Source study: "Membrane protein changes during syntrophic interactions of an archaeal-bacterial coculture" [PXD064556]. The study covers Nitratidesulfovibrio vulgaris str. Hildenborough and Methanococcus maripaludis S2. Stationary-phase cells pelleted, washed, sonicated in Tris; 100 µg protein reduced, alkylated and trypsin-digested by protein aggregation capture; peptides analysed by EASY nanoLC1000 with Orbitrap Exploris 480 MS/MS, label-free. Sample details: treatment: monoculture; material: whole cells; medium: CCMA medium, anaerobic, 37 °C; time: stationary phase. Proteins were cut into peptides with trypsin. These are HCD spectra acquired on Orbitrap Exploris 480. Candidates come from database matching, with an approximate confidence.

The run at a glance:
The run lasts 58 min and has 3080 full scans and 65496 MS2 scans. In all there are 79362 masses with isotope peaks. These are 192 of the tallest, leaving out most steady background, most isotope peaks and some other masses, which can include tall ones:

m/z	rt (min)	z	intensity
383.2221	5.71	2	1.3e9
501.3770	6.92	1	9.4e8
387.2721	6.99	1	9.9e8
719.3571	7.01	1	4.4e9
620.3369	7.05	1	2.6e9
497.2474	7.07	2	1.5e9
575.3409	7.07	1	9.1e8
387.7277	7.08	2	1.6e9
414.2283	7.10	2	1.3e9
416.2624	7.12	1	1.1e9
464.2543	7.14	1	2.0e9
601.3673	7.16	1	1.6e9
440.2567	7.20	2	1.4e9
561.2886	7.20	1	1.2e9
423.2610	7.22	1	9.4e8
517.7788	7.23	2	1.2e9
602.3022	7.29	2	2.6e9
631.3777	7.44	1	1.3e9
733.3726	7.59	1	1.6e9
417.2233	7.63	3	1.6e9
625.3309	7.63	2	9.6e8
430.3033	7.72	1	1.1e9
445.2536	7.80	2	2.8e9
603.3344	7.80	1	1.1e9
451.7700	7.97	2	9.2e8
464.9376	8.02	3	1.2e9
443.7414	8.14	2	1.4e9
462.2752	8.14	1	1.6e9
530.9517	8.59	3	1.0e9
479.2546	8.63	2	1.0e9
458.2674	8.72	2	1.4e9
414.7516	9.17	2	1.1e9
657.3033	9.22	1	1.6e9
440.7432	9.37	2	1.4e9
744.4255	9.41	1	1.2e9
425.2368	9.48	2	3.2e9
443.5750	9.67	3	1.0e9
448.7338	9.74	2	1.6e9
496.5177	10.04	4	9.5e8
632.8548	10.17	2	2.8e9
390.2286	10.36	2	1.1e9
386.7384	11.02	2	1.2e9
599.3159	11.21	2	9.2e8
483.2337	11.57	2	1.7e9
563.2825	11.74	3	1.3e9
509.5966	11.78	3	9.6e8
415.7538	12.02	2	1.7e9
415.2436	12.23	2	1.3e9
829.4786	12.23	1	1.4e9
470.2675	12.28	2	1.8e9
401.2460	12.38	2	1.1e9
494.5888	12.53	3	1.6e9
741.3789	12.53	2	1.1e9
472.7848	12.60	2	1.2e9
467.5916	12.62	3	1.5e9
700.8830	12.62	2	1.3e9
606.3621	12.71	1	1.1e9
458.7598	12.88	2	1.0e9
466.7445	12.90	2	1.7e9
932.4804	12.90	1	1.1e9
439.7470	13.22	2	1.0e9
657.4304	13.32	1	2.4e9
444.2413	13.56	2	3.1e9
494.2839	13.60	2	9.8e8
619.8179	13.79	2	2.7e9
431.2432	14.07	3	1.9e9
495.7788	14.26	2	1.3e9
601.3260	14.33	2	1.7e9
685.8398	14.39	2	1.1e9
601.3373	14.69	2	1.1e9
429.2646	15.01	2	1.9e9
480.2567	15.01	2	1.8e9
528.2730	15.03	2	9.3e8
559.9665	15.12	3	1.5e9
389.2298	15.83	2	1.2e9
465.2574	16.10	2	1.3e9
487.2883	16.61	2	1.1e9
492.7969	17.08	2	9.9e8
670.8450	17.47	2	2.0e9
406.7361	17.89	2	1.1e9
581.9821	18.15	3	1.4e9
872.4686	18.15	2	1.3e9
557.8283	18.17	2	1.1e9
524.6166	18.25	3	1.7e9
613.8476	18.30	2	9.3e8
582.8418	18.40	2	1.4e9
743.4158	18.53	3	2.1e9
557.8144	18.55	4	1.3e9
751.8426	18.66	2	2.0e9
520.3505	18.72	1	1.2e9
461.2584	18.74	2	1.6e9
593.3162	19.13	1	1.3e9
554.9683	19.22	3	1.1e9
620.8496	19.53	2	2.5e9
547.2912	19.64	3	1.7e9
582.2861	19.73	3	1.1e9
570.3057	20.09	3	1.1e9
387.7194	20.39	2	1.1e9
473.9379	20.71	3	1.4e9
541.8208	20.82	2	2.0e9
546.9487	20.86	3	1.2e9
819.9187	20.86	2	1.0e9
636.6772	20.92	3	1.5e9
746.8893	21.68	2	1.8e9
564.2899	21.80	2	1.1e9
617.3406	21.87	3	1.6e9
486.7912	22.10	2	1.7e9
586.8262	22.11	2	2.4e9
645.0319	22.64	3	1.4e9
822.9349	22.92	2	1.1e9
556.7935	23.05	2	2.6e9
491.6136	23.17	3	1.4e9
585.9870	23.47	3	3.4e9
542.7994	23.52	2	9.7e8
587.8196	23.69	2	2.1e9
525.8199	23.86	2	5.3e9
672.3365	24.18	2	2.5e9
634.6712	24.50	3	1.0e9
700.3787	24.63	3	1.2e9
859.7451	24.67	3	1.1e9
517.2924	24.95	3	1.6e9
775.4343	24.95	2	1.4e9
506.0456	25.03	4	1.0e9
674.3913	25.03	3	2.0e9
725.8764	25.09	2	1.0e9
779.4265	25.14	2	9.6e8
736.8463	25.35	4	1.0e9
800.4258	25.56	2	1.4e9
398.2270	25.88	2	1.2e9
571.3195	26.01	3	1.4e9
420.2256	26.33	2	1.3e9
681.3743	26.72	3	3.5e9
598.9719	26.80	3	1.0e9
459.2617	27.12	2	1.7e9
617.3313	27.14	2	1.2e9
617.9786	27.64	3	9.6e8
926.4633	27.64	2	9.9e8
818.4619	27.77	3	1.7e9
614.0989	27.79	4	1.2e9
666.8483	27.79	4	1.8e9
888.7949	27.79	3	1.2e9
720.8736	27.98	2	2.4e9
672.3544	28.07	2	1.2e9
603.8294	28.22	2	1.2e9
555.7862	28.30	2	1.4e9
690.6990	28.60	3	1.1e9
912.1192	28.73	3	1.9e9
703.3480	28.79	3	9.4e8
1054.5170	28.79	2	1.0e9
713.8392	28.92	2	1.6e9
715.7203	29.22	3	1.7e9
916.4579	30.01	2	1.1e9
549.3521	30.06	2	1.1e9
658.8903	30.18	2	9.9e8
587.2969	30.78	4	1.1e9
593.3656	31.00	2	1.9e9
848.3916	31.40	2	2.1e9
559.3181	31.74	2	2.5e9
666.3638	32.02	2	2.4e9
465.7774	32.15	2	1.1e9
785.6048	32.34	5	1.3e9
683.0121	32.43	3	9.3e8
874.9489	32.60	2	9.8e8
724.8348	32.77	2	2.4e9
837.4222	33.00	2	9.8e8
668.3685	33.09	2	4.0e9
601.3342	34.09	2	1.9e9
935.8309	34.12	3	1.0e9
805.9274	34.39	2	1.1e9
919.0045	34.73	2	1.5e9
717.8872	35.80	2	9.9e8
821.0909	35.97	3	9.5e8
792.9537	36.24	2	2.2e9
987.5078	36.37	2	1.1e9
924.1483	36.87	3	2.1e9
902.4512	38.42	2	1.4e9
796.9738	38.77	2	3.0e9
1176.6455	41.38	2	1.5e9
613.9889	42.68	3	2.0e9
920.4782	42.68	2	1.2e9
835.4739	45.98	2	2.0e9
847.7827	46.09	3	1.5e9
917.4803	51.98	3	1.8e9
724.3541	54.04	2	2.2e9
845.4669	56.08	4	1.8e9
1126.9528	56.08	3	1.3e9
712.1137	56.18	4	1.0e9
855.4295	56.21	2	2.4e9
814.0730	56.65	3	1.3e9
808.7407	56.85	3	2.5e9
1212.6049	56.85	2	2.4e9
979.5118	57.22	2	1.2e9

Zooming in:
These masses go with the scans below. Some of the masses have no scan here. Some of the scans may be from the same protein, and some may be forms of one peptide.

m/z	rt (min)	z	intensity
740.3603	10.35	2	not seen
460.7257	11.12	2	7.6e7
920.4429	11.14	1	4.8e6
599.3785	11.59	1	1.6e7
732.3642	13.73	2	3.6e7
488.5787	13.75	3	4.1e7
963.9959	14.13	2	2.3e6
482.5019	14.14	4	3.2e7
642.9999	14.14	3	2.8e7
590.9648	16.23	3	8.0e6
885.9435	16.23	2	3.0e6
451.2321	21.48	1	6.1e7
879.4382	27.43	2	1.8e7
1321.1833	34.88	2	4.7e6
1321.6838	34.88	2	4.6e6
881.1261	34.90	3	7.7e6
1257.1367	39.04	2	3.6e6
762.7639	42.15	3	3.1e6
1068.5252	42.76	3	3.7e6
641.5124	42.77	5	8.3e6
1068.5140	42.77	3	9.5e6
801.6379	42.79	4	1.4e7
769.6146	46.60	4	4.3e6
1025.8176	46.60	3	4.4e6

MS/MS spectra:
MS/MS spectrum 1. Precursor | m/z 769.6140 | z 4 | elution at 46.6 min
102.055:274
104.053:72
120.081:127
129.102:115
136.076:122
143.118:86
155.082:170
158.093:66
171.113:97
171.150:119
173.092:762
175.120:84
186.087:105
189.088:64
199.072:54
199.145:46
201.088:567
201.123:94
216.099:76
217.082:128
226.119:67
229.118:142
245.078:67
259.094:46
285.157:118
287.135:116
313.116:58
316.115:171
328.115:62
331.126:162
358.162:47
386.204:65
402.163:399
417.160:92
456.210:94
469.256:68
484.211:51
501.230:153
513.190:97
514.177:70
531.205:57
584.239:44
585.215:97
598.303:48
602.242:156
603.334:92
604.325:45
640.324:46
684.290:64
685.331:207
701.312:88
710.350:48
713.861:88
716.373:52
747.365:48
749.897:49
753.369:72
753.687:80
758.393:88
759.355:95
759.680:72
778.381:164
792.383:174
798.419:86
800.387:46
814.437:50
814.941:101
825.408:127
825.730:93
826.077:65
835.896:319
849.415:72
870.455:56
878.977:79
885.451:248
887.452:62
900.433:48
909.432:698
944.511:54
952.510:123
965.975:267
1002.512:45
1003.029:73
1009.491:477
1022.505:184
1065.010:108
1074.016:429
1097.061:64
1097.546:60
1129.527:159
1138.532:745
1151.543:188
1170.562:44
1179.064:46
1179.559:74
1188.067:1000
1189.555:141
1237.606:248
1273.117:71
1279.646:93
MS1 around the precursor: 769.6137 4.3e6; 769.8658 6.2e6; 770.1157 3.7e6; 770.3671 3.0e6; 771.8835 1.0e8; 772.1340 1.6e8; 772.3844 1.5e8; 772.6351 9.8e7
Marked peaks: y1 +R (175.120) | y3 +FF (469.256) | y4 +E (598.303) | y5 +S (685.331) | y6 +I (798.419) | y7 +S (885.451) | y8 +H (1022.505) | y9 +E (1151.543) | y10 +K (1279.646) | y10++ (640.324) | y11++ +F (713.861) | y12++ +E (778.381) | y13++ +D (835.896) | y14++ +F (909.432) | y15++ +L (965.975) | y16++ +S (1009.491) | y17++ +E (1074.016) | y18++ +E (1138.532) | y18+++ (759.355) | y19++ +V (1188.067) | y19+++ (792.383) | y20++ +V (1237.606) | y20+++ (825.408) | y21++ +A (1273.117) | b2 +AE (201.088) | b3 +D (316.115) | b4 +T (417.160) | b5 +N (531.205) | b6 +A (602.242) | b7 +V (701.312) | b8 +V (800.387) | y1-NH3 (158.093) | y14-H2O++ (900.433) | y17-H2O++ (1065.010) | y18-H2O++ (1129.527) | y19-H2O++ (1179.064) | y19-NH3++ (1179.559) | b5-H2O (513.190) | b5-NH3 (514.177) | b6-H2O (584.239) | b6-NH3 (585.215) | b7-NH3 (684.290) | a2 (173.092) | int. AV-CO (143.118) | int. AV (171.113) | int. VV-CO (171.150) | int. NA (186.087) | int. DT-CO (189.088) | int. DT-H2O (199.072) | int. VV (199.145) | int. SL (201.123) | int. TN (216.099) | int. DT (217.082) | int. VE (229.118) | int. ED (245.078) | int. EE (259.094) | int. NAV (285.157) | int. TNA (287.135) | int. DTN-H2O (313.116) | int. DTN (331.126) | int. VEE (358.162) | int. TNAV (386.204) | int. DTNA (402.163) | imm(E) (102.055) | imm(F) (120.081)
Top candidate: AEDTNAVVEESLFDEFKEHSISEFFR
Match confidence: almost certain
Next best: none
From: Type 2 DNA topoisomerase 6 subunit B (top6B, Q6LYK2)

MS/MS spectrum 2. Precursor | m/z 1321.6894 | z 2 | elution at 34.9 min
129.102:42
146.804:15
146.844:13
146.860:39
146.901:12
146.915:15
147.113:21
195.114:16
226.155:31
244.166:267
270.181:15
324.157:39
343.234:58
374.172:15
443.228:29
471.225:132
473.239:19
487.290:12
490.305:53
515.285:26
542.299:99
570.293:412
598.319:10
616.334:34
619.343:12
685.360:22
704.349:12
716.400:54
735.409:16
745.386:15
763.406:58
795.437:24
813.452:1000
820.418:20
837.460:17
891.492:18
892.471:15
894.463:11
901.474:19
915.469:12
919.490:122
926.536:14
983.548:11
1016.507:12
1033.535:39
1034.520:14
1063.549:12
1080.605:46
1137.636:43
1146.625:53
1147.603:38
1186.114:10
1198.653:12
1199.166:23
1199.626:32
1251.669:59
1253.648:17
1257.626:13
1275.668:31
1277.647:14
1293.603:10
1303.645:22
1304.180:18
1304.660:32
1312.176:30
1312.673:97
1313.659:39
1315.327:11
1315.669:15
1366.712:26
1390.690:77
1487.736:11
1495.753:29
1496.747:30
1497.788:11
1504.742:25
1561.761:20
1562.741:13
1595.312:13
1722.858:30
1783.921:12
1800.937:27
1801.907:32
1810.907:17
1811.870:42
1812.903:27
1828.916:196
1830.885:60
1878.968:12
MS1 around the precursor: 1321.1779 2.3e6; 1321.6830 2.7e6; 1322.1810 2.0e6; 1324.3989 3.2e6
Marked peaks: y1 +K (147.113) | y2 +P (244.166) | y3 +V (343.234) | y4 +F (490.305) | y5 +E (619.343) | y6 +P (716.400) | y7 +P (813.452) | y8 +I (926.536) | y9 +G (983.548) | y10 +P (1080.605) | y11 +G (1137.636) | y12 +N (1251.669) | y13 +D (1366.712) | y14 +E (1495.753) | y16 +NI (1722.858) | y18 +GV (1878.968) | b5 (515.285) | b6 +T (616.334) | b7 +F (763.406) | b8 +G (820.418) | b9 +V (919.490) | b10 +N (1033.535) | b11 +I (1146.625) | b12 +E (1275.668) | b13 +D (1390.690) | b14 +N (1504.742) | b15 +G (1561.761) | b18 +PGI (1828.916) | y1-H2O (129.102) | y2-H2O (226.155) | y7-H2O (795.437) | b6-H2O (598.319) | b7-H2O (745.386) | b9-H2O (901.474) | b10-NH3 (1016.507) | b18-H2O (1810.907) | b18-NH3 (1811.870) | a5 (487.290) | a7 (735.409) | a9 (891.492) | prec-H2O++ (1312.176) | prec-NH3++ (1312.673) | int. PP (195.114) | int. PPE (324.157) | int. PEF (374.172) | int. PPEF (471.225) | int. PEFV (473.239) | int. PPEFV (570.293) | y14 M+1 (1496.747)
Top candidate: KIGSETFGVNIEDNGPGIPPEFVPK picked at isotope +1
Match confidence: almost certain
Next best: none
From: Type 2 DNA topoisomerase 6 subunit B (top6B, Q6LYK2)

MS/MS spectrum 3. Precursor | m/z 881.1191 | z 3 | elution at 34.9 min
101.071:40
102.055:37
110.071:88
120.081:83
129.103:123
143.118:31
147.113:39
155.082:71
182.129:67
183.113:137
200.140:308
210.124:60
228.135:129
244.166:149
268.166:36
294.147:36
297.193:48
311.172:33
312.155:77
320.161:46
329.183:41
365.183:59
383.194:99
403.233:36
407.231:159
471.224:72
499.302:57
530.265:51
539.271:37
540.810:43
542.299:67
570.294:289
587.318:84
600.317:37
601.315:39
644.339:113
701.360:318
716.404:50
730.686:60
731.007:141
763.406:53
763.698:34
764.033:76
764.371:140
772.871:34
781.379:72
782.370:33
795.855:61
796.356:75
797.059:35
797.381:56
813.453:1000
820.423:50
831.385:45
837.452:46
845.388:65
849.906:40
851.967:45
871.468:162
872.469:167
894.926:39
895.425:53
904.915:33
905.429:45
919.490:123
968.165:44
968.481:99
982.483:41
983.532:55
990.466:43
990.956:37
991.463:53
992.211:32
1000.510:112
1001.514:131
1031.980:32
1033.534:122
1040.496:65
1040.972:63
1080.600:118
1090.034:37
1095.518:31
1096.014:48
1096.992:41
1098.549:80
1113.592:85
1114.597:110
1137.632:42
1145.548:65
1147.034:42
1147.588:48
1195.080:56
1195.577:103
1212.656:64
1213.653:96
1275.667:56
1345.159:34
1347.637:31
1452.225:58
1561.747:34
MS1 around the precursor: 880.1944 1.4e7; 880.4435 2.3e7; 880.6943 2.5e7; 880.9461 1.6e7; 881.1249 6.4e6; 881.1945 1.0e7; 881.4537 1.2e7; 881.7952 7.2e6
Marked peaks: y1 +K (147.113) | y2 +P (244.166) | y6 (716.404) | y7 +P (813.453) | y7++ (407.231) | y10++ +PGI (540.810) | y11 +G (1137.632) | b7 (763.406) | b8 +G (820.423) | b9 +V (919.490) | b10 +N (1033.534) | b12 +IE (1275.667) | b15 +DNG (1561.747) | b15++ (781.379) | y1-H2O (129.103) | b15-NH3++ (772.871) | b17-NH3++ (849.906) | int. PGI (268.166) | int. PPEF (471.224) | int. PPEFV (570.294) | imm(E) (102.055) | imm(F) (120.081)
Top candidate: KIGSETFGVNIEDNGPGIPPEFVPK
Match confidence: highly likely
Next best: none
From: Type 2 DNA topoisomerase 6 subunit B (top6B, Q6LYK2)
Apparently also in the isolation window: QVTAFAPGNHAINFIDEHDEVVIEGIGGPSGQAK, 4+, precursor 880.19. Ions: b2 (228.135) | b3 (329.183) | y4 (403.233) | y6 (587.318) | y7 (644.339) | y8 (701.360) | y10 (871.468) | y11 (1000.510) | y12 (1113.592) | y13 (1212.656)

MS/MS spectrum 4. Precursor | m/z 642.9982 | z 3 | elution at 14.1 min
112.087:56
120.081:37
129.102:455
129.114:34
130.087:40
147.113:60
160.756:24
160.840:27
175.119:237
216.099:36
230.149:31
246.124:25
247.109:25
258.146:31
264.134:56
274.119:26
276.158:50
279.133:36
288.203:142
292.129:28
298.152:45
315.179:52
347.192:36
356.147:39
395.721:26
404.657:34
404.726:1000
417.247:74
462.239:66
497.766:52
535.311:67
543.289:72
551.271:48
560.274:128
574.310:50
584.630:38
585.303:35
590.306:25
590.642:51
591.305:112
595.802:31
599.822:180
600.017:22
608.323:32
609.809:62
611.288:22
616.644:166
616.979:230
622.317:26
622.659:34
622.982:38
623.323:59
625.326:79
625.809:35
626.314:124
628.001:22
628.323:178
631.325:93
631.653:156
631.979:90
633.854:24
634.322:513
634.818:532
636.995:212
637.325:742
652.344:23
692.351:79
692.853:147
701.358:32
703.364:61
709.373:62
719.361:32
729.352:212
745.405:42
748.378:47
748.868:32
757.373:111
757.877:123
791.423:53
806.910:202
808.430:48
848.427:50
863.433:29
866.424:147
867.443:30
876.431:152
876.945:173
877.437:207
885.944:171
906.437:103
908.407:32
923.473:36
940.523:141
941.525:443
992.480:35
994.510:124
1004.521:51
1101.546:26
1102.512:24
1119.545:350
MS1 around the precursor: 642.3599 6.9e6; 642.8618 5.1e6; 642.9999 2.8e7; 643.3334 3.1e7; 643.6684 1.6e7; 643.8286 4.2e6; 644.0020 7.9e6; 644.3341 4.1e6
Marked peaks: y1 +R (175.119) | y4 +YNR (608.323) | y5 +T (709.373) | y6++ +V (404.726) | y7 +D (923.473) | y7++ (462.239) | y9++ +FK (599.822) | y11++ +GE (692.853) | y12++ +E (757.373) | y13++ +V (806.910) | y14+++ +R (590.306) | b3 +GTR (315.179) | b5 +VE (543.289) | b7 +GE (729.352) | b8 +F (876.431) | b9 +K (1004.521) | b10 +D (1119.545) | b10++ (560.274) | b11++ +V (609.809) | b15++ (876.945) | y4-NH3 (591.305) | y5-NH3 (692.351) | y6-NH3 (791.423) | y6-H2O++ (395.721) | y7-NH3 (906.437) | y12-H2O++ (748.378) | y12-NH3++ (748.868) | b3-NH3 (298.152) | b10-H2O (1101.546) | b10-NH3 (1102.512) | b10-H2O++ (551.271) | a7 (701.358) | a8 (848.427) | prec-H2O+++ (636.995) | prec-NH3+++ (637.325) | imm(R-NH3) (112.087) | imm(F) (120.081) | imm(R) (129.114) | y14+++ M+1 (590.642) | y12++ M+1 (757.877)
Top candidate: GTRVEGEFKDVTYNRR
Match confidence: almost certain
Next best: none
From: Type 2 DNA topoisomerase 6 subunit B (top6B, Q6LYK2)

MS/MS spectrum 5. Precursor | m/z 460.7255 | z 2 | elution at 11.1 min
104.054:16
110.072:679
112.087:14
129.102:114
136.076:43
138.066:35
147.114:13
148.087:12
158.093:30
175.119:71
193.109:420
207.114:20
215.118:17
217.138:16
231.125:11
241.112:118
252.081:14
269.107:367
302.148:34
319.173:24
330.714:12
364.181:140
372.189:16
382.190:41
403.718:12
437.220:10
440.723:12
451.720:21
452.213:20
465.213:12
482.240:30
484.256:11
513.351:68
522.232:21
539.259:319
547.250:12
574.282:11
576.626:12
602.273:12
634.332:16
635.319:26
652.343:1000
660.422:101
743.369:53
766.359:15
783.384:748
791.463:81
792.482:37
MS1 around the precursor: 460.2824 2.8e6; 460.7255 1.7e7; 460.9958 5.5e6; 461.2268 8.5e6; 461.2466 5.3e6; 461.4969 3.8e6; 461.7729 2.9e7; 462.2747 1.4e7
Marked peaks: y1 +R (175.119) | y3 +SG (319.173) | y4 +Y (482.240) | y5 +G (539.259) | y6 +L (652.343) | y7 +M (783.384) | b2 +HM (269.107) | b3 +L (382.190) | b5 +GY (602.273) | y1-NH3 (158.093) | y3-NH3 (302.148) | y4-NH3 (465.213) | y5-NH3 (522.232) | y6-H2O (634.332) | y6-NH3 (635.319) | y7-NH3 (766.359) | b3-H2O (364.181) | a2 (241.112) | a5 (574.282) | prec-H2O++ (451.720) | prec-NH3++ (452.213) | imm(M) (104.054) | imm(H) (110.072) | imm(R-NH3) (112.087) | imm(Y) (136.076)
Top candidate: HMLGYSGR
Match confidence: almost certain
Next best: none
From: Type 2 DNA topoisomerase 6 subunit B (top6B, Q6LYK2)

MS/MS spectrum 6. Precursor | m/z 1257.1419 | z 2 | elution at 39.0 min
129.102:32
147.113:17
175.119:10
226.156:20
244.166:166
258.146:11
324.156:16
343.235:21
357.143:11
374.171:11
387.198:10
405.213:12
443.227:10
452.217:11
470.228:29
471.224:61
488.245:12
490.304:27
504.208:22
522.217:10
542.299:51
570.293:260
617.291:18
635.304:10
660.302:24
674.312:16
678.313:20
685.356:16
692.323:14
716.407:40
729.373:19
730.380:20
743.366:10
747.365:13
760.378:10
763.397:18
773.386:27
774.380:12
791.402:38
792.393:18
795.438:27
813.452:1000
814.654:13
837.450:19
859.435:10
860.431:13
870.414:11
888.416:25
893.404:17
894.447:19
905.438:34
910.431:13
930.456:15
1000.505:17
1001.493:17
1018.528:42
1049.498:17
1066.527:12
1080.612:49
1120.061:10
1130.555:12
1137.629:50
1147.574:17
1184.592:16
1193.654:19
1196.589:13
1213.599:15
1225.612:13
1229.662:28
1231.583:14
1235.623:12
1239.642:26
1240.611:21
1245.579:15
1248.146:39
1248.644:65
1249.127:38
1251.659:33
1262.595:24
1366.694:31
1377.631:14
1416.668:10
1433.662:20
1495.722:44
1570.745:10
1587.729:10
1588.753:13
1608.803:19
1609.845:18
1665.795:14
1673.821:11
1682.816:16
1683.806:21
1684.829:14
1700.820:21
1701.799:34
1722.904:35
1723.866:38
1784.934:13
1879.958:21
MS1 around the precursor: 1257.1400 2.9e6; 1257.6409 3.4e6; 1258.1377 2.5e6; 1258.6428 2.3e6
Relative to scan 3, this peptide measures about 128.07 Da lighter. The peaks in common include scan 3's y1, y2, y6, y7 and y11. Moved by the same mass: scan 3's b15 to 1433.662 (b14 here).
Marked peaks: y1 +K (147.113) | y2 +P (244.166) | y3 +V (343.235) | y4 +F (490.304) | y6 +PE (716.407) | y7 +P (813.452) | y10 +PGI (1080.612) | y11 +G (1137.629) | y12 +N (1251.659) | y13 +D (1366.694) | y14 +E (1495.722) | y15 +I (1608.803) | y16 +N (1722.904) | b3 +IGS (258.146) | b5 +ET (488.245) | b6 +F (635.304) | b7 +G (692.323) | b8 +V (791.402) | b9 +N (905.438) | b10 +I (1018.528) | b11 +E (1147.574) | b12 +D (1262.595) | b14 +NG (1433.662) | b16 +PG (1587.729) | b17 +I (1700.820) | y1-H2O (129.102) | y2-H2O (226.156) | y7-H2O (795.438) | y21-NH3++ (1120.061) | b5-H2O (470.228) | b6-H2O (617.291) | b7-H2O (674.312) | b8-H2O (773.386) | b9-NH3 (888.416) | b10-H2O (1000.505) | b10-NH3 (1001.493) | b11-NH3 (1130.555) | b12-NH3 (1245.579) | b17-H2O (1682.816) | b17-NH3 (1683.806) | a8 (763.397) | prec-H2O++ (1248.146) | int. PPE (324.156) | int. PEF (374.171) | int. TFGV (405.213) | int. PPEF (471.224) | int. PPEFV (570.293) | prec-H2O++ M+1 (1248.644)
Top candidate: IGSETFGVNIEDNGPGIPPEFVPK
Match confidence: almost certain
Next best: none
From: Type 2 DNA topoisomerase 6 subunit B (top6B, Q6LYK2)

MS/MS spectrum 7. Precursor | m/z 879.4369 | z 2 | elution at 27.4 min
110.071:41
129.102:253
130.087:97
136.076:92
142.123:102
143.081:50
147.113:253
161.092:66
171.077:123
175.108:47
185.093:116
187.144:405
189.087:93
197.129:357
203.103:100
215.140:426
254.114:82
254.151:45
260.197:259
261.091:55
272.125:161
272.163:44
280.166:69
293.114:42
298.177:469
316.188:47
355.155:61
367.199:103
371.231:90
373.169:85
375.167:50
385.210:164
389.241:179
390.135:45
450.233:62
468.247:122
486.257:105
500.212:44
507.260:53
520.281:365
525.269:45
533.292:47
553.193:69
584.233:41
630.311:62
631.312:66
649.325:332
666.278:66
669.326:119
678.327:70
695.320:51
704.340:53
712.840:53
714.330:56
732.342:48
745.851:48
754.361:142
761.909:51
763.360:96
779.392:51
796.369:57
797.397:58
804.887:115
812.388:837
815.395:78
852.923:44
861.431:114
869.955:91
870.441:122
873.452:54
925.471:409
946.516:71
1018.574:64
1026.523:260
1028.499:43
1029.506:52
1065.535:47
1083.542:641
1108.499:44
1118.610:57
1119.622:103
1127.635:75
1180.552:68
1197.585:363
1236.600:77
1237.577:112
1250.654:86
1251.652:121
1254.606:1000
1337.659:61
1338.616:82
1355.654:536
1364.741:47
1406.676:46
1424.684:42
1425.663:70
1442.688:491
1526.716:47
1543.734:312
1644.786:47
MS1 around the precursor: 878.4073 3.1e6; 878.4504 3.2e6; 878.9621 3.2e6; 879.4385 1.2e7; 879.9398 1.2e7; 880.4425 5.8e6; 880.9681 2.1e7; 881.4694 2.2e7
Marked peaks: y1 +K (147.113) | y2 +I (260.197) | y3 +E (389.241) | y4 +M (520.281) | y5 +E (649.325) | y6 +Y (812.388) | y7 +I (925.471) | y8 +T (1026.523) | y9 +G (1083.542) | y10 +N (1197.585) | y11 +G (1254.606) | y12 +T (1355.654) | y12++ (678.327) | y13 +S (1442.688) | y14 +T (1543.734) | y15 +T (1644.786) | b2 +IT (215.140) | b3 +T (316.188) | y1-H2O (129.102) | y1-NH3 (130.087) | y3-H2O (371.231) | y5-H2O (631.312) | y9-H2O (1065.535) | y10-NH3 (1180.552) | y11-H2O (1236.600) | y11-NH3 (1237.577) | y12-NH3 (1338.616) | y12-H2O++ (669.326) | y13-H2O (1424.684) | y13-NH3 (1425.663) | y13-H2O++ (712.840) | y14-NH3 (1526.716) | y14-H2O++ (763.360) | b2-H2O (197.129) | b3-H2O (298.177) | b4-H2O (385.210) | b5-H2O (486.257) | b9-H2O (815.395) | a2 (187.144) | int. TS-CO (161.092) | int. TS-H2O (171.077) | int. TT-CO (175.108) | int. TT-H2O (185.093) | int. TS (189.087) | int. TT (203.103) | int. GTI-H2O (254.151) | int. EM (261.091) | int. GTI (272.163) | int. YE (293.114) | int. EME (390.135) | int. YEME (553.193) | imm(Y) (136.076)
Top candidate: ITTSTGNGTIYEMEIK
Match confidence: almost certain
Next best: none
From: Type 2 DNA topoisomerase 6 subunit B (top6B, Q6LYK2)

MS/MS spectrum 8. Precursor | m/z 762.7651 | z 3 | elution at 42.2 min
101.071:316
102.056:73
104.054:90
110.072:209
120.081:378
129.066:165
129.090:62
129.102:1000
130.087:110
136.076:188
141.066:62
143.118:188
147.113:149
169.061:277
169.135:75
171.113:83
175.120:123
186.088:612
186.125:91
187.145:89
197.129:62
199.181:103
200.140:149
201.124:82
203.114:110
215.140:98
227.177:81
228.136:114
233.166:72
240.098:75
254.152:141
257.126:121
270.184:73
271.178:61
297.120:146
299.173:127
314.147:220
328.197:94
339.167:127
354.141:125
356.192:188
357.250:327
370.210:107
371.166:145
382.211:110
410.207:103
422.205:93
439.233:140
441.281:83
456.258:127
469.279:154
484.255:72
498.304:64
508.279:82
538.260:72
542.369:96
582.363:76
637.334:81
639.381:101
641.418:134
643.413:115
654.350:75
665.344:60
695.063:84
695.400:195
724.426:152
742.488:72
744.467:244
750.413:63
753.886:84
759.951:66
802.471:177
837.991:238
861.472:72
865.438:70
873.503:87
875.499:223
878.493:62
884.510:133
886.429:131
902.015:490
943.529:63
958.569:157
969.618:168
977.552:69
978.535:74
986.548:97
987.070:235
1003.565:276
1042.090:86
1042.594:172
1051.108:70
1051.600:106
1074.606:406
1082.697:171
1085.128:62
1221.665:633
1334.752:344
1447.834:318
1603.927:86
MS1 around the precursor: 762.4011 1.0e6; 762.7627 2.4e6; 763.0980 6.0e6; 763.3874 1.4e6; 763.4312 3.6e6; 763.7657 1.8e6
Marked peaks: y1 +K (147.113) | y3 +PL (357.250) | y5 +GK (542.369) | y6 +T (643.413) | y7 +T (744.467) | y8 +M (875.499) | y9 +Q (1003.565) | y10 +A (1074.606) | y11 +F (1221.665) | y12 +L (1334.752) | y13 +L (1447.834) | y13++ (724.426) | y15 +GV (1603.927) | y15++ (802.471) | y16++ +A (837.991) | y17++ +A (873.503) | y18++ +G (902.015) | y19++ +I (958.569) | y20++ +G (987.070) | y21++ +Q (1051.108) | b2 +GQ (186.088) | b3 +Q (314.147) | b4 +G (371.166) | b5 +I (484.255) | y1-H2O (129.102) | y1-NH3 (130.087) | y9-NH3 (986.548) | y20-NH3++ (978.535) | y21-H2O++ (1042.090) | y21-NH3++ (1042.594) | b2-NH3 (169.061) | b3-NH3 (297.120) | b4-NH3 (354.141) | b8-H2O (665.344) | a5 (456.258) | int. GA (129.066) | int. GI-CO (143.118) | int. GI (171.113) | int. GK (186.125) | int. LL-CO (199.181) | int. LL (227.177) | int. GIG (228.136) | int. QQ (257.126) | int. GVL (270.184) | int. QGI (299.173) | int. QGIG (356.192) | imm(Q) (101.071) | imm(M) (104.054) | imm(F) (120.081) | y21++ M+1 (1051.600)
Top candidate: GQQGIGAAGVLLFAQMTTGKPLK
Match confidence: almost certain
Next best: none
From: Type 2 DNA topoisomerase 6 subunit B (top6B, Q6LYK2)

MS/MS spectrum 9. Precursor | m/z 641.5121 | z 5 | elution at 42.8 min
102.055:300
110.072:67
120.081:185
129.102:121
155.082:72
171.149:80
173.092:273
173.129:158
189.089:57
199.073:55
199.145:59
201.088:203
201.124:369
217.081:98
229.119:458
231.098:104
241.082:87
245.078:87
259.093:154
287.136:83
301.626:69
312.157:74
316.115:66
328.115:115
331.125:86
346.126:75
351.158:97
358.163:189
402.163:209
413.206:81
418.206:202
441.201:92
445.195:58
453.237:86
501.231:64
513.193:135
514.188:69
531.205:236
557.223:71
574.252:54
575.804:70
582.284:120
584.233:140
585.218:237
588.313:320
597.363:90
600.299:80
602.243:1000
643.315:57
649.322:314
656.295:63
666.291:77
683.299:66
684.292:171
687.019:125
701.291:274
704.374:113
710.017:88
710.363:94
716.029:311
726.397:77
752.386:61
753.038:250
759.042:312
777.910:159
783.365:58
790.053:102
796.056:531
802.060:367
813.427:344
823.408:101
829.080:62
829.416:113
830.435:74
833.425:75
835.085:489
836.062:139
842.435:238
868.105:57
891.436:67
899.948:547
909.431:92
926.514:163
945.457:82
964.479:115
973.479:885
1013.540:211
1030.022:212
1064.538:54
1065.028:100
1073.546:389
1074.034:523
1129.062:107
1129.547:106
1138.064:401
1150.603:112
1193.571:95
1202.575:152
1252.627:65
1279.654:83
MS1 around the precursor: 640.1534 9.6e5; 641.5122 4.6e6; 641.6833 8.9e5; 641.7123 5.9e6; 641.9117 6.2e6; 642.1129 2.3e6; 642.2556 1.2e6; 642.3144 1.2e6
Compared with scan 1, the neutral mass is about 128.10 Da heavier. Shared peaks include that scan's b2, b3, b5 and b6. Moved by the same mass: that scan's y4 to 726.397 (y5 here), y5 to 813.427 (y6 here), y6 to 926.514 (y7 here), y7 to 1013.540 (y8 here), y8 to 1150.603 (y9 here).
Marked peaks: y5 (726.397) | y6 +S (813.427) | y7 +I (926.514) | y8 +S (1013.540) | y9 +H (1150.603) | y9++ (575.804) | y10 +E (1279.654) | y11++ +K (704.374) | y12++ +F (777.910) | y13++ +E (842.435) | y14++ +D (899.948) | y14+++ (600.299) | y15++ +F (973.479) | y15+++ (649.322) | y16++ +L (1030.022) | y16+++ (687.019) | y17++ +S (1073.546) | y17+++ (716.029) | y18++ +E (1138.064) | y18+++ (759.042) | y19++ +E (1202.575) | y19+++ (802.060) | y20+++ +V (835.085) | y21+++ +V (868.105) | b2 +AE (201.088) | b3 +D (316.115) | b5 +TN (531.205) | b6 +A (602.243) | y1-H2O (129.102) | y13-H2O++ (833.425) | y14-NH3++ (891.436) | y15-H2O++ (964.479) | y17-H2O++ (1064.538) | y17-NH3++ (1065.028) | y18-H2O++ (1129.062) | y18-NH3++ (1129.547) | y19-H2O++ (1193.571) | b5-H2O (513.193) | b5-NH3 (514.188) | b6-H2O (584.233) | b6-NH3 (585.218) | b7-H2O (683.299) | b7-NH3 (684.292) | b8-NH3 (783.365) | a2 (173.092) | a6 (574.252) | int. VV-CO (171.149) | int. SL-CO (173.129) | int. DT-CO (189.089) | int. DT-H2O (199.073) | int. VV (199.145) | int. SL (201.124) | int. DT (217.081) | int. VE (229.119) | int. EE-CO (231.098) | int. EE-H2O (241.082) | int. ED (245.078) | int. EE (259.093) | int. TNA (287.136) | int. EDT-H2O (328.115) | int. DTN (331.125) | int. EDT (346.126) | int. VEE (358.163) | int. DTNA (402.163) | int. VEES (445.195) | imm(E) (102.055) | imm(H) (110.072) | imm(F) (120.081)
Top candidate: AEDTNAVVEESLFDEFKEHSISEFFRK
Match confidence: almost certain
Next best: none
From: Type 2 DNA topoisomerase 6 subunit B (top6B, Q6LYK2)

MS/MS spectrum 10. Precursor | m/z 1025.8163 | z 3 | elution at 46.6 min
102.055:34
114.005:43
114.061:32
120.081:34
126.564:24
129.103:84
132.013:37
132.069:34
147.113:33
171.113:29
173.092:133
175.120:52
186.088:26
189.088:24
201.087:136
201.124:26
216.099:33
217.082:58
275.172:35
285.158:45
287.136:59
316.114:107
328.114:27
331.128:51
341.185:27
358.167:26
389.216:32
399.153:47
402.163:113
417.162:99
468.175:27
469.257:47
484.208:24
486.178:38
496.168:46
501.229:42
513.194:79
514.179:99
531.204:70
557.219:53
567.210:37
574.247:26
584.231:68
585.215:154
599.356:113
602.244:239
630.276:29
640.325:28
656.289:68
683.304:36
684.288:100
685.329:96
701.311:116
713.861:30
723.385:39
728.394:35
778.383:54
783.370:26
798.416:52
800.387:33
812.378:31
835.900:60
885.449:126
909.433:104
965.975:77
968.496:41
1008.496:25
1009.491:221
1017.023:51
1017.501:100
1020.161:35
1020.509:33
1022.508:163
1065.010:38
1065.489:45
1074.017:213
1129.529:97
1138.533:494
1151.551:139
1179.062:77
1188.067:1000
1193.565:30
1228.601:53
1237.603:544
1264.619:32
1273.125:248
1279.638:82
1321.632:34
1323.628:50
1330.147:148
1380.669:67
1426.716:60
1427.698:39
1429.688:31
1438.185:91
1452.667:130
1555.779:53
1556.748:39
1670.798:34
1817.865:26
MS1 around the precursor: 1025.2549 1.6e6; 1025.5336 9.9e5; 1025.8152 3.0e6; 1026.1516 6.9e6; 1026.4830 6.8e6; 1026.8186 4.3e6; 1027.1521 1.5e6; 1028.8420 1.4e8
Same neutral mass as scan 1, in a different charge state and at about the same time. The peaks in common include that scan's y14++, y15++, y16++, y17++, y18++, y19++, y20++ and y21++.
Marked peaks: y1 +R (175.120) | y3 +FF (469.257) | y5 +SE (685.329) | y6 +I (798.416) | y7 +S (885.449) | y8 +H (1022.508) | y9 +E (1151.551) | y10 +K (1279.638) | y10++ (640.325) | y11 +F (1426.716) | y11++ (713.861) | y12++ +E (778.383) | y13 +D (1670.798) | y13++ (835.900) | y14 +F (1817.865) | y14++ (909.433) | y15++ +L (965.975) | y16++ +S (1009.491) | y17++ +E (1074.017) | y18++ +E (1138.533) | y19++ +V (1188.067) | y20++ +V (1237.603) | y21++ +A (1273.125) | y22++ +N (1330.147) | y23++ +T (1380.669) | y24++ +D (1438.185) | b2 +AE (201.087) | b3 +D (316.114) | b4 +T (417.162) | b5 +N (531.204) | b6 +A (602.244) | b7 +V (701.311) | b8 +V (800.387) | y17-H2O++ (1065.010) | y17-NH3++ (1065.489) | y18-H2O++ (1129.529) | y19-H2O++ (1179.062) | y20-H2O++ (1228.601) | y21-NH3++ (1264.619) | y22-NH3++ (1321.632) | b4-H2O (399.153) | b5-H2O (513.194) | b5-NH3 (514.179) | b6-H2O (584.231) | b6-NH3 (585.215) | b7-H2O (683.304) | b7-NH3 (684.288) | a2 (173.092) | a6 (574.247) | int. AV (171.113) | int. NA (186.088) | int. DT-CO (189.088) | int. SL (201.124) | int. TN (216.099) | int. DT (217.082) | int. NAV (285.158) | int. TNA (287.136) | int. DTN (331.128) | int. DTNA (402.163) | imm(E) (102.055) | imm(F) (120.081)
Top candidate: AEDTNAVVEESLFDEFKEHSISEFFR
Match confidence: almost certain
Next best: none
From: Type 2 DNA topoisomerase 6 subunit B (top6B, Q6LYK2)

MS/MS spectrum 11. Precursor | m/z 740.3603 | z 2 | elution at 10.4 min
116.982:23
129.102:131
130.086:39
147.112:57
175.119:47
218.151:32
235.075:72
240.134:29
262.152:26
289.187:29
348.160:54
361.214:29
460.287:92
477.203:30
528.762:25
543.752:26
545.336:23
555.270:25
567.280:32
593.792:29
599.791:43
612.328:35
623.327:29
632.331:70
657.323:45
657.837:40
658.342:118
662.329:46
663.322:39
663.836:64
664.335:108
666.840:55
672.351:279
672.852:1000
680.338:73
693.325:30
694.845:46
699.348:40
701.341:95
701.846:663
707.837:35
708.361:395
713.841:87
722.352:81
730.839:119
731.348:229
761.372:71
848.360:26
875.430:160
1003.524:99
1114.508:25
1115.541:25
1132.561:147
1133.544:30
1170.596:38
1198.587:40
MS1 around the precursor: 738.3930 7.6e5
Marked peaks: y1 +R (175.119) | y2 +S (262.152) | y3 +V (361.214) | y4 +V (460.287) | y6 +GD (632.331) | y7 +E (761.372) | y8 +N (875.430) | y9 +K (1003.524) | y10 +E (1132.561) | y11++ +I (623.327) | y12++ +S (666.840) | b2 +M[+15.9949]S (235.075) | b3 +I (348.160) | b4 +E (477.203) | y10-NH3 (1115.541) | y12-H2O++ (657.837) | b6-H2O (701.341) | prec-CH4SO++ (708.361) | prec-H2O++ (731.348)
Top candidate: M[+15.9949]SIEKNEGDVVSR
Match confidence: almost certain
Next best: none
From: Type 2 DNA topoisomerase 6 subunit B (top6B, Q6LYK2)

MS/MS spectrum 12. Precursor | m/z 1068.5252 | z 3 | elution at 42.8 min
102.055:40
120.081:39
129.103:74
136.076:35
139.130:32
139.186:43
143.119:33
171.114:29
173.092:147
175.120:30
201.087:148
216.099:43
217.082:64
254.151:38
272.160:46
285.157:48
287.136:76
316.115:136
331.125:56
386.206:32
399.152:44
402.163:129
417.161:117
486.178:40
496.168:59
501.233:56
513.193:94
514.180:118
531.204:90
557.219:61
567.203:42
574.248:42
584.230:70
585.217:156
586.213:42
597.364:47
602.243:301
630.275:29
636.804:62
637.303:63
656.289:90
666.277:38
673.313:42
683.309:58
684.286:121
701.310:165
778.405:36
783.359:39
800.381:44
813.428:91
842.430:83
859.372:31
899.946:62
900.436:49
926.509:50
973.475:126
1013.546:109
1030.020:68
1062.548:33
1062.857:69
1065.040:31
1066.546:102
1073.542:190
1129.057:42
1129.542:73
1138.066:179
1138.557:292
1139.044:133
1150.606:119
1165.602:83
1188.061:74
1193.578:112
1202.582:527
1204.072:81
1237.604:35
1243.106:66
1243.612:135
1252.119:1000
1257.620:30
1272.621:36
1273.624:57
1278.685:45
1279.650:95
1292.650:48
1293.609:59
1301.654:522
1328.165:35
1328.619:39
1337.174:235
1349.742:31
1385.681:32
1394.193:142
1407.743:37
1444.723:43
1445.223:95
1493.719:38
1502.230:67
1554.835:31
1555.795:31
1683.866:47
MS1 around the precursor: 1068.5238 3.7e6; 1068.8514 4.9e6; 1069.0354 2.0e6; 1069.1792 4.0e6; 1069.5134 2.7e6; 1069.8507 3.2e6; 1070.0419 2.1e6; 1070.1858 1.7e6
Same neutral mass as scan 9, in a different charge state and at about the same time. The peaks in common include that scan's y10, y13++, y14++, y15++, y16++, y17++, y18++ and y19++.
Marked peaks: y6 (813.428) | y7 +I (926.509) | y8 +S (1013.546) | y9 +H (1150.606) | y10 +E (1279.650) | y11 +K (1407.743) | y12 +F (1554.835) | y13 +E (1683.866) | y13++ (842.430) | y14++ +D (899.946) | y15++ +F (973.475) | y16++ +L (1030.020) | y17++ +S (1073.542) | y18++ +E (1138.066) | y19++ +E (1202.582) | y20++ +V (1252.119) | y21++ +V (1301.654) | y22++ +A (1337.174) | y23++ +N (1394.193) | y24++ +T (1444.723) | y25++ +D (1502.230) | b2 +AE (201.087) | b3 +D (316.115) | b4 +T (417.161) | b5 +N (531.204) | b6 +A (602.243) | b7 +V (701.310) | b8 +V (800.381) | y1-H2O (129.103) | y17-NH3++ (1065.040) | y18-H2O++ (1129.057) | y18-NH3++ (1129.542) | y19-H2O++ (1193.578) | y20-H2O++ (1243.106) | y20-NH3++ (1243.612) | y21-H2O++ (1292.650) | y22-H2O++ (1328.165) | y23-NH3++ (1385.681) | y25-NH3++ (1493.719) | b4-H2O (399.152) | b5-H2O (513.193) | b5-NH3 (514.180) | b6-H2O (584.230) | b6-NH3 (585.217) | b7-H2O (683.309) | b7-NH3 (684.286) | b8-NH3 (783.359) | a2 (173.092) | a6 (574.248) | int. AV-CO (143.119) | int. AV (171.114) | int. TN (216.099) | int. DT (217.082) | int. NAV (285.157) | int. TNA (287.136) | int. DTN (331.125) | int. TNAV (386.206) | int. DTNA (402.163) | imm(E) (102.055) | imm(F) (120.081) | y24++ M+1 (1445.223)
Top candidate: AEDTNAVVEESLFDEFKEHSISEFFRK
Match confidence: highly likely
Next best: none
From: Type 2 DNA topoisomerase 6 subunit B (top6B, Q6LYK2)

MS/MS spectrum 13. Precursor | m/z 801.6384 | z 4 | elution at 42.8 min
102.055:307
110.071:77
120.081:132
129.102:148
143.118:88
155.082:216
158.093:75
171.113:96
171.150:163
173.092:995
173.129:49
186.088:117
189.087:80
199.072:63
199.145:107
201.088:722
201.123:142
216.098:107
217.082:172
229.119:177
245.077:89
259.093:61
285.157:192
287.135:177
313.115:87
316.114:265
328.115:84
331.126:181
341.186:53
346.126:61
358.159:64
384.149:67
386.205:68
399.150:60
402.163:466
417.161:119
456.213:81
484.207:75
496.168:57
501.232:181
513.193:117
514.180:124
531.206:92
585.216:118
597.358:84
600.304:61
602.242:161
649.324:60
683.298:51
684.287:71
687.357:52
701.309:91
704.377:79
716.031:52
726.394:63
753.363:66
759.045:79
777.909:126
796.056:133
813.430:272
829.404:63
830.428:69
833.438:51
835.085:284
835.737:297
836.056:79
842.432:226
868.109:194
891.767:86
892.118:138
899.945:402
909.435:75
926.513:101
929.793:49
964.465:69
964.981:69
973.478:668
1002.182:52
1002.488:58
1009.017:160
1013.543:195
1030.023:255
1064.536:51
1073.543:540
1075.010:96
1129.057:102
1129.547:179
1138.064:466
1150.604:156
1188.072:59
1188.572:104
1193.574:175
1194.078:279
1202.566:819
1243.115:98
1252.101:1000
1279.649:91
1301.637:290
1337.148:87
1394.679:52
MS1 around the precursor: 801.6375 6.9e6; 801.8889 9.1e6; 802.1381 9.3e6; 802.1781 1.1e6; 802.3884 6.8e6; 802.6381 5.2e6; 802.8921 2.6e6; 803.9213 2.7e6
The same neutral mass as scan 9, in a different charge state and at about the same time. Recurring here: that scan's y16++, y17++, y17+++, y18++, y18+++, y19++, y20+++ and y21+++.
Marked peaks: y4 (597.358) | y5 +E (726.394) | y6 +S (813.430) | y7 +I (926.513) | y8 +S (1013.543) | y9 +H (1150.604) | y10 +E (1279.649) | y11++ +K (704.377) | y12++ +F (777.909) | y13++ +E (842.432) | y14++ +D (899.945) | y14+++ (600.304) | y15++ +F (973.478) | y15+++ (649.324) | y16++ +L (1030.023) | y17++ +S (1073.543) | y17+++ (716.031) | y18++ +E (1138.064) | y18+++ (759.045) | y19++ +E (1202.566) | y20++ +V (1252.101) | y20+++ (835.085) | y21++ +V (1301.637) | y21+++ (868.109) | y22++ +A (1337.148) | y22+++ (891.767) | y23+++ +N (929.793) | b2 +AE (201.088) | b3 +D (316.114) | b4 +T (417.161) | b5 +N (531.206) | b6 +A (602.242) | b7 +V (701.309) | y1-H2O (129.102) | y13-H2O++ (833.438) | y15-H2O++ (964.465) | y15-NH3++ (964.981) | y17-H2O++ (1064.536) | y18-H2O++ (1129.057) | y18-NH3++ (1129.547) | y19-H2O++ (1193.574) | y19-NH3++ (1194.078) | y20-H2O++ (1243.115) | b4-H2O (399.150) | b5-H2O (513.193) | b5-NH3 (514.180) | b6-NH3 (585.216) | b7-H2O (683.298) | b7-NH3 (684.287) | a2 (173.092) | int. AV-CO (143.118) | int. NA-CO (158.093) | int. AV (171.113) | int. VV-CO (171.150) | int. SL-CO (173.129) | int. NA (186.088) | int. DT-CO (189.087) | int. DT-H2O (199.072) | int. VV (199.145) | int. SL (201.123) | int. TN (216.098) | int. DT (217.082) | int. VE (229.119) | int. ED (245.077) | int. EE (259.093) | int. NAV (285.157) | int. TNA (287.135) | int. DTN-H2O (313.115) | int. EDT-H2O (328.115) | int. DTN (331.126) | int. EDT (346.126) | int. VEE (358.159) | int. TNAV (386.205) | int. DTNA (402.163) | imm(E) (102.055) | imm(H) (110.071) | imm(F) (120.081)
Top candidate: AEDTNAVVEESLFDEFKEHSISEFFRK
Match confidence: almost certain
Next best: none
From: Type 2 DNA topoisomerase 6 subunit B (top6B, Q6LYK2)

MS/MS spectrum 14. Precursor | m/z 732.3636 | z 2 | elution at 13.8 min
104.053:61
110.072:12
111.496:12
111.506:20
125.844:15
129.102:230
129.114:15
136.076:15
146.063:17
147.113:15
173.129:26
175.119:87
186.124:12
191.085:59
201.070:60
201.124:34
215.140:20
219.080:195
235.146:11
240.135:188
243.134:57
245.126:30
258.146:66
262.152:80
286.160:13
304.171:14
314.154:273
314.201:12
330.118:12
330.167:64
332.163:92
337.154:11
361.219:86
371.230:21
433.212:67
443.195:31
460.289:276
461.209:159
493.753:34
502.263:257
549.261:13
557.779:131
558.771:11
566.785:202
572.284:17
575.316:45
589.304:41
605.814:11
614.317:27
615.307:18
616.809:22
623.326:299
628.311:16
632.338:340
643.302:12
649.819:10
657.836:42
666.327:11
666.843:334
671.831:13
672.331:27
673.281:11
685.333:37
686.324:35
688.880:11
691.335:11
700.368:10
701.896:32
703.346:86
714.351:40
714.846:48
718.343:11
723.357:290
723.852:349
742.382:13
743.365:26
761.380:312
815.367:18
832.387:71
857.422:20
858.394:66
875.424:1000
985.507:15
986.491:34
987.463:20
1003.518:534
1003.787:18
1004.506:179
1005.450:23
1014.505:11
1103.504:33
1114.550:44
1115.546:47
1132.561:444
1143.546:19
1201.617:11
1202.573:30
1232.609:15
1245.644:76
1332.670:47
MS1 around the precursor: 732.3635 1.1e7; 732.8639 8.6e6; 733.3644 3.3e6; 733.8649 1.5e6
Compared with scan 11, this peptide measures about 15.99 Da lighter. Recurring here: that scan's y4, y6, y7, y8, y9, y10, y11++ and y12++. Shifted by that mass: that scan's b2 to 219.080, b3 to 332.163, b4 to 461.209.
Marked peaks: y1 +R (175.119) | y2 +S (262.152) | y3 +V (361.219) | y4 +V (460.289) | y5 +D (575.316) | y6 +G (632.338) | y7 +E (761.380) | y8 +N (875.424) | y9 +K (1003.518) | y9++ (502.263) | y10 +E (1132.561) | y10++ (566.785) | y11 +I (1245.644) | y11++ (623.326) | y12 +S (1332.670) | y12++ (666.843) | b2 +MS (219.080) | b3 +I (332.163) | b4 +E (461.209) | b5 +K (589.304) | b6 +N (703.346) | b7 +E (832.387) | b10 +GDV (1103.504) | b11 +V (1202.573) | y2-NH3 (245.126) | y6-NH3 (615.307) | y7-H2O (743.365) | y8-NH3 (858.394) | y9-H2O (985.507) | y9-NH3 (986.491) | y9-NH3++ (493.753) | y10-H2O (1114.550) | y10-H2O++ (557.779) | y12-H2O++ (657.836) | b2-H2O (201.070) | b3-H2O (314.154) | b4-H2O (443.195) | b6-H2O (685.333) | b6-NH3 (686.324) | b7-NH3 (815.367) | a2 (191.085) | a3 (304.171) | a4 (433.212) | prec-H2O++ (723.357) | prec-NH3++ (723.852) | int. SI-CO (173.129) | int. SI (201.124) | int. IE-CO (215.140) | int. EK-H2O (240.135) | int. IE (243.134) | int. EK (258.146) | int. SIE (330.167) | int. IEK (371.230) | imm(M) (104.053) | imm(R) (129.114) | y10-H2O M+1 (1115.546)
Top candidate: MSIEKNEGDVVSR
Match confidence: almost certain
Next best: none
From: Type 2 DNA topoisomerase 6 subunit B (top6B, Q6LYK2)

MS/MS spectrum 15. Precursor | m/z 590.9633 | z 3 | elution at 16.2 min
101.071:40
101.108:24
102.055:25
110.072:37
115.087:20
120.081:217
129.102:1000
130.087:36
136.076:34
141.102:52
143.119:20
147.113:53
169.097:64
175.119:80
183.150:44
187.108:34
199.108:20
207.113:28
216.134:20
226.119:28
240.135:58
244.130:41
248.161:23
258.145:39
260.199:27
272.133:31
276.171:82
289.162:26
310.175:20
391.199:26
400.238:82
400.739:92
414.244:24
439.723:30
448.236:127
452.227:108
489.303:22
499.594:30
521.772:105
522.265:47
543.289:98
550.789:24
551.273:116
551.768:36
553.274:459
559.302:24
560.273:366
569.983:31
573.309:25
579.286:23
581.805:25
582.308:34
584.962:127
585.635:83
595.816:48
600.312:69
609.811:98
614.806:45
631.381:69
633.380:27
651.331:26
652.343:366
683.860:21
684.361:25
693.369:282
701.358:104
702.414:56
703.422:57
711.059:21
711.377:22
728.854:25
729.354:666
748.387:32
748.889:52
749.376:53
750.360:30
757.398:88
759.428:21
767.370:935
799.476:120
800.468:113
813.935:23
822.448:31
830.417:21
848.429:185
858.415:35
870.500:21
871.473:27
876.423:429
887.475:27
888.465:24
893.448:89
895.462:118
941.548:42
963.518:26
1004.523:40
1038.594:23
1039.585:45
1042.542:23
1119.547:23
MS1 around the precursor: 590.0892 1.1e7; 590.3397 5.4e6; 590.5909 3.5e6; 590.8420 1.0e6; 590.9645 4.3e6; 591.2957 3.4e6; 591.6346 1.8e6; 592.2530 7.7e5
Compared with scan 4, this peptide measures about 156.10 Da lighter. Recurring here: that scan's b5, b7, b8, b9, b10, b10++, b11++ and y1. Moved by the same mass, divided by the ion's charge: scan 4's y4 to 452.227 (y3 here), y5 to 553.274 (y4 here), y7 to 767.370 (y6 here), y9++ to 521.772 (y8++ here), y11++ to 614.806 (y10++ here).
Marked peaks: y1 +R (175.119) | y2 +N (289.162) | y3 +Y (452.227) | y4 +T (553.274) | y5 +V (652.343) | y6 +D (767.370) | y7 +K (895.462) | y7++ (448.236) | y8 +F (1042.542) | y8++ (521.772) | y10++ +GE (614.806) | y12++ +VE (728.854) | b4 (414.244) | b5 +E (543.289) | b6 +G (600.312) | b7 +E (729.354) | b8 +F (876.423) | b9 +K (1004.523) | b10 +D (1119.547) | b10++ (560.273) | b11++ +V (609.811) | y2-NH3 (272.133) | y7-NH3++ (439.723) | y14-H2O++ (848.429) | b8-H2O (858.415) | b10-H2O++ (551.273) | b10-NH3++ (551.768) | b12-H2O++ (651.331) | a7 (701.358) | prec-H2O+++ (584.962) | int. KD-CO (216.134) | int. KD (244.130) | int. FK (276.171) | int. FKD (391.199) | imm(K) (101.108) | imm(E) (102.055) | imm(F) (120.081) | imm(Y) (136.076)
Top candidate: GTRVEGEFKDVTYNR
Match confidence: almost certain
Next best: none
From: Type 2 DNA topoisomerase 6 subunit B (top6B, Q6LYK2)

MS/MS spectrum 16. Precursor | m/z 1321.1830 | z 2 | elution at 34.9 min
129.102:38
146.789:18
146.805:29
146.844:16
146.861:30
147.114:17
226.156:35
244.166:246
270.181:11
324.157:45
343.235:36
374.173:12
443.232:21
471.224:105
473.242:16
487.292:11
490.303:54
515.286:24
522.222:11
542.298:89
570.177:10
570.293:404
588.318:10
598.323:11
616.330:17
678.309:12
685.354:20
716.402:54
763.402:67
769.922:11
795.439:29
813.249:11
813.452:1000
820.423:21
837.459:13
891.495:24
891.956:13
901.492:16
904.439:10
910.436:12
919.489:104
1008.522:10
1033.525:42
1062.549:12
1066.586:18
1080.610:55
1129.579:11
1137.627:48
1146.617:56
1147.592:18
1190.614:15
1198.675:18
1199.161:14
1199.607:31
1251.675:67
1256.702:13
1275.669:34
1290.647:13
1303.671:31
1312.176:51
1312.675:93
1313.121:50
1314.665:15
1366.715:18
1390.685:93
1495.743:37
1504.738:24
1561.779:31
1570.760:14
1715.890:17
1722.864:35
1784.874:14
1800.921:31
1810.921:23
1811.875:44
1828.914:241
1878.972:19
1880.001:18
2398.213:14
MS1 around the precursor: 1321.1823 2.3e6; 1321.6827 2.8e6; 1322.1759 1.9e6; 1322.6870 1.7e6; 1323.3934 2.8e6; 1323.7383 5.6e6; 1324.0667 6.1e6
Same neutral mass as scan 3, at another charge and at about the same time. Shared peaks include scan 3's b10, b12, b15, y1, y2, y6, y7 and y11.
Marked peaks: y1 +K (147.114) | y2 +P (244.166) | y3 +V (343.235) | y4 +F (490.303) | y6 +PE (716.402) | y7 +P (813.452) | y10 +PGI (1080.610) | y11 +G (1137.627) | y12 +N (1251.675) | y13 +D (1366.715) | y14 +E (1495.743) | y16 +NI (1722.864) | y18 +GV (1878.972) | b5 (515.286) | b6 +T (616.330) | b7 +F (763.402) | b8 +G (820.423) | b9 +V (919.489) | b10 +N (1033.525) | b11 +I (1146.617) | b12 +E (1275.669) | b13 +D (1390.685) | b14 +N (1504.738) | b15 +G (1561.779) | b18 +PGI (1828.914) | b23 (2398.213) | b23++ (1199.607) | y1-H2O (129.102) | y2-H2O (226.156) | y7-H2O (795.439) | b6-H2O (598.323) | b9-H2O (901.492) | b11-NH3 (1129.579) | b18-H2O (1810.921) | b18-NH3 (1811.875) | b23-H2O++ (1190.614) | a5 (487.292) | a9 (891.495) | a18 (1800.921) | prec-H2O++ (1312.176) | prec-NH3++ (1312.675) | int. PPE (324.157) | int. PEF (374.173) | int. PPEF (471.224) | int. PEFV (473.242) | int. PPEFV (570.293)
Top candidate: KIGSETFGVNIEDNGPGIPPEFVPK
Match confidence: almost certain
Next best: none
From: Type 2 DNA topoisomerase 6 subunit B (top6B, Q6LYK2)

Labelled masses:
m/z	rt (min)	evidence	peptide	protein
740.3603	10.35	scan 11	M[+15.9949]SIEKNEGDVVSR	top6B
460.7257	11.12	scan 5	HMLGYSGR	top6B
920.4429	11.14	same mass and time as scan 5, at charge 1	HMLGYSGR	top6B
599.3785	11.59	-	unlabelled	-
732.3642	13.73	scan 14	MSIEKNEGDVVSR	top6B
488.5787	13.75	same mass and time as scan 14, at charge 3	MSIEKNEGDVVSR	top6B
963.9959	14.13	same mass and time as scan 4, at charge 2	GTRVEGEFKDVTYNRR	top6B
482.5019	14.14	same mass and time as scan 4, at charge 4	GTRVEGEFKDVTYNRR	top6B
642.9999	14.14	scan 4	GTRVEGEFKDVTYNRR	top6B
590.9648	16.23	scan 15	GTRVEGEFKDVTYNR	top6B
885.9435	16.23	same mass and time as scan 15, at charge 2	GTRVEGEFKDVTYNR	top6B
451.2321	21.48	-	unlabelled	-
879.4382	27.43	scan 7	ITTSTGNGTIYEMEIK	top6B
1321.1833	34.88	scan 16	KIGSETFGVNIEDNGPGIPPEFVPK	top6B
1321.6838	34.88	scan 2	KIGSETFGVNIEDNGPGIPPEFVPK picked at isotope +1	top6B
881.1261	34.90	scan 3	KIGSETFGVNIEDNGPGIPPEFVPK	top6B
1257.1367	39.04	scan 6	IGSETFGVNIEDNGPGIPPEFVPK	top6B
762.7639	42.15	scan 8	GQQGIGAAGVLLFAQMTTGKPLK	top6B
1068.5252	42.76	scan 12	AEDTNAVVEESLFDEFKEHSISEFFRK	top6B
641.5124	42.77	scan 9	AEDTNAVVEESLFDEFKEHSISEFFRK	top6B
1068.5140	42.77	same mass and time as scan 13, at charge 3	AEDTNAVVEESLFDEFKEHSISEFFRK	top6B
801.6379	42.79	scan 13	AEDTNAVVEESLFDEFKEHSISEFFRK	top6B
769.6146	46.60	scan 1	AEDTNAVVEESLFDEFKEHSISEFFR	top6B
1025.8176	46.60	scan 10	AEDTNAVVEESLFDEFKEHSISEFFR	top6B

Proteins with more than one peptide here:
- Scans 1, 2, 3, 4, 5, 6, 7, 8, 9, 10, 11, 12, 13, 14, 15 and 16: 10 peptides of Type 2 DNA topoisomerase 6 subunit B (top6B, Q6LYK2). These scans cover residues 2-28, 31-38, 72-96, 115-166 and 175-190 of its 664 residues.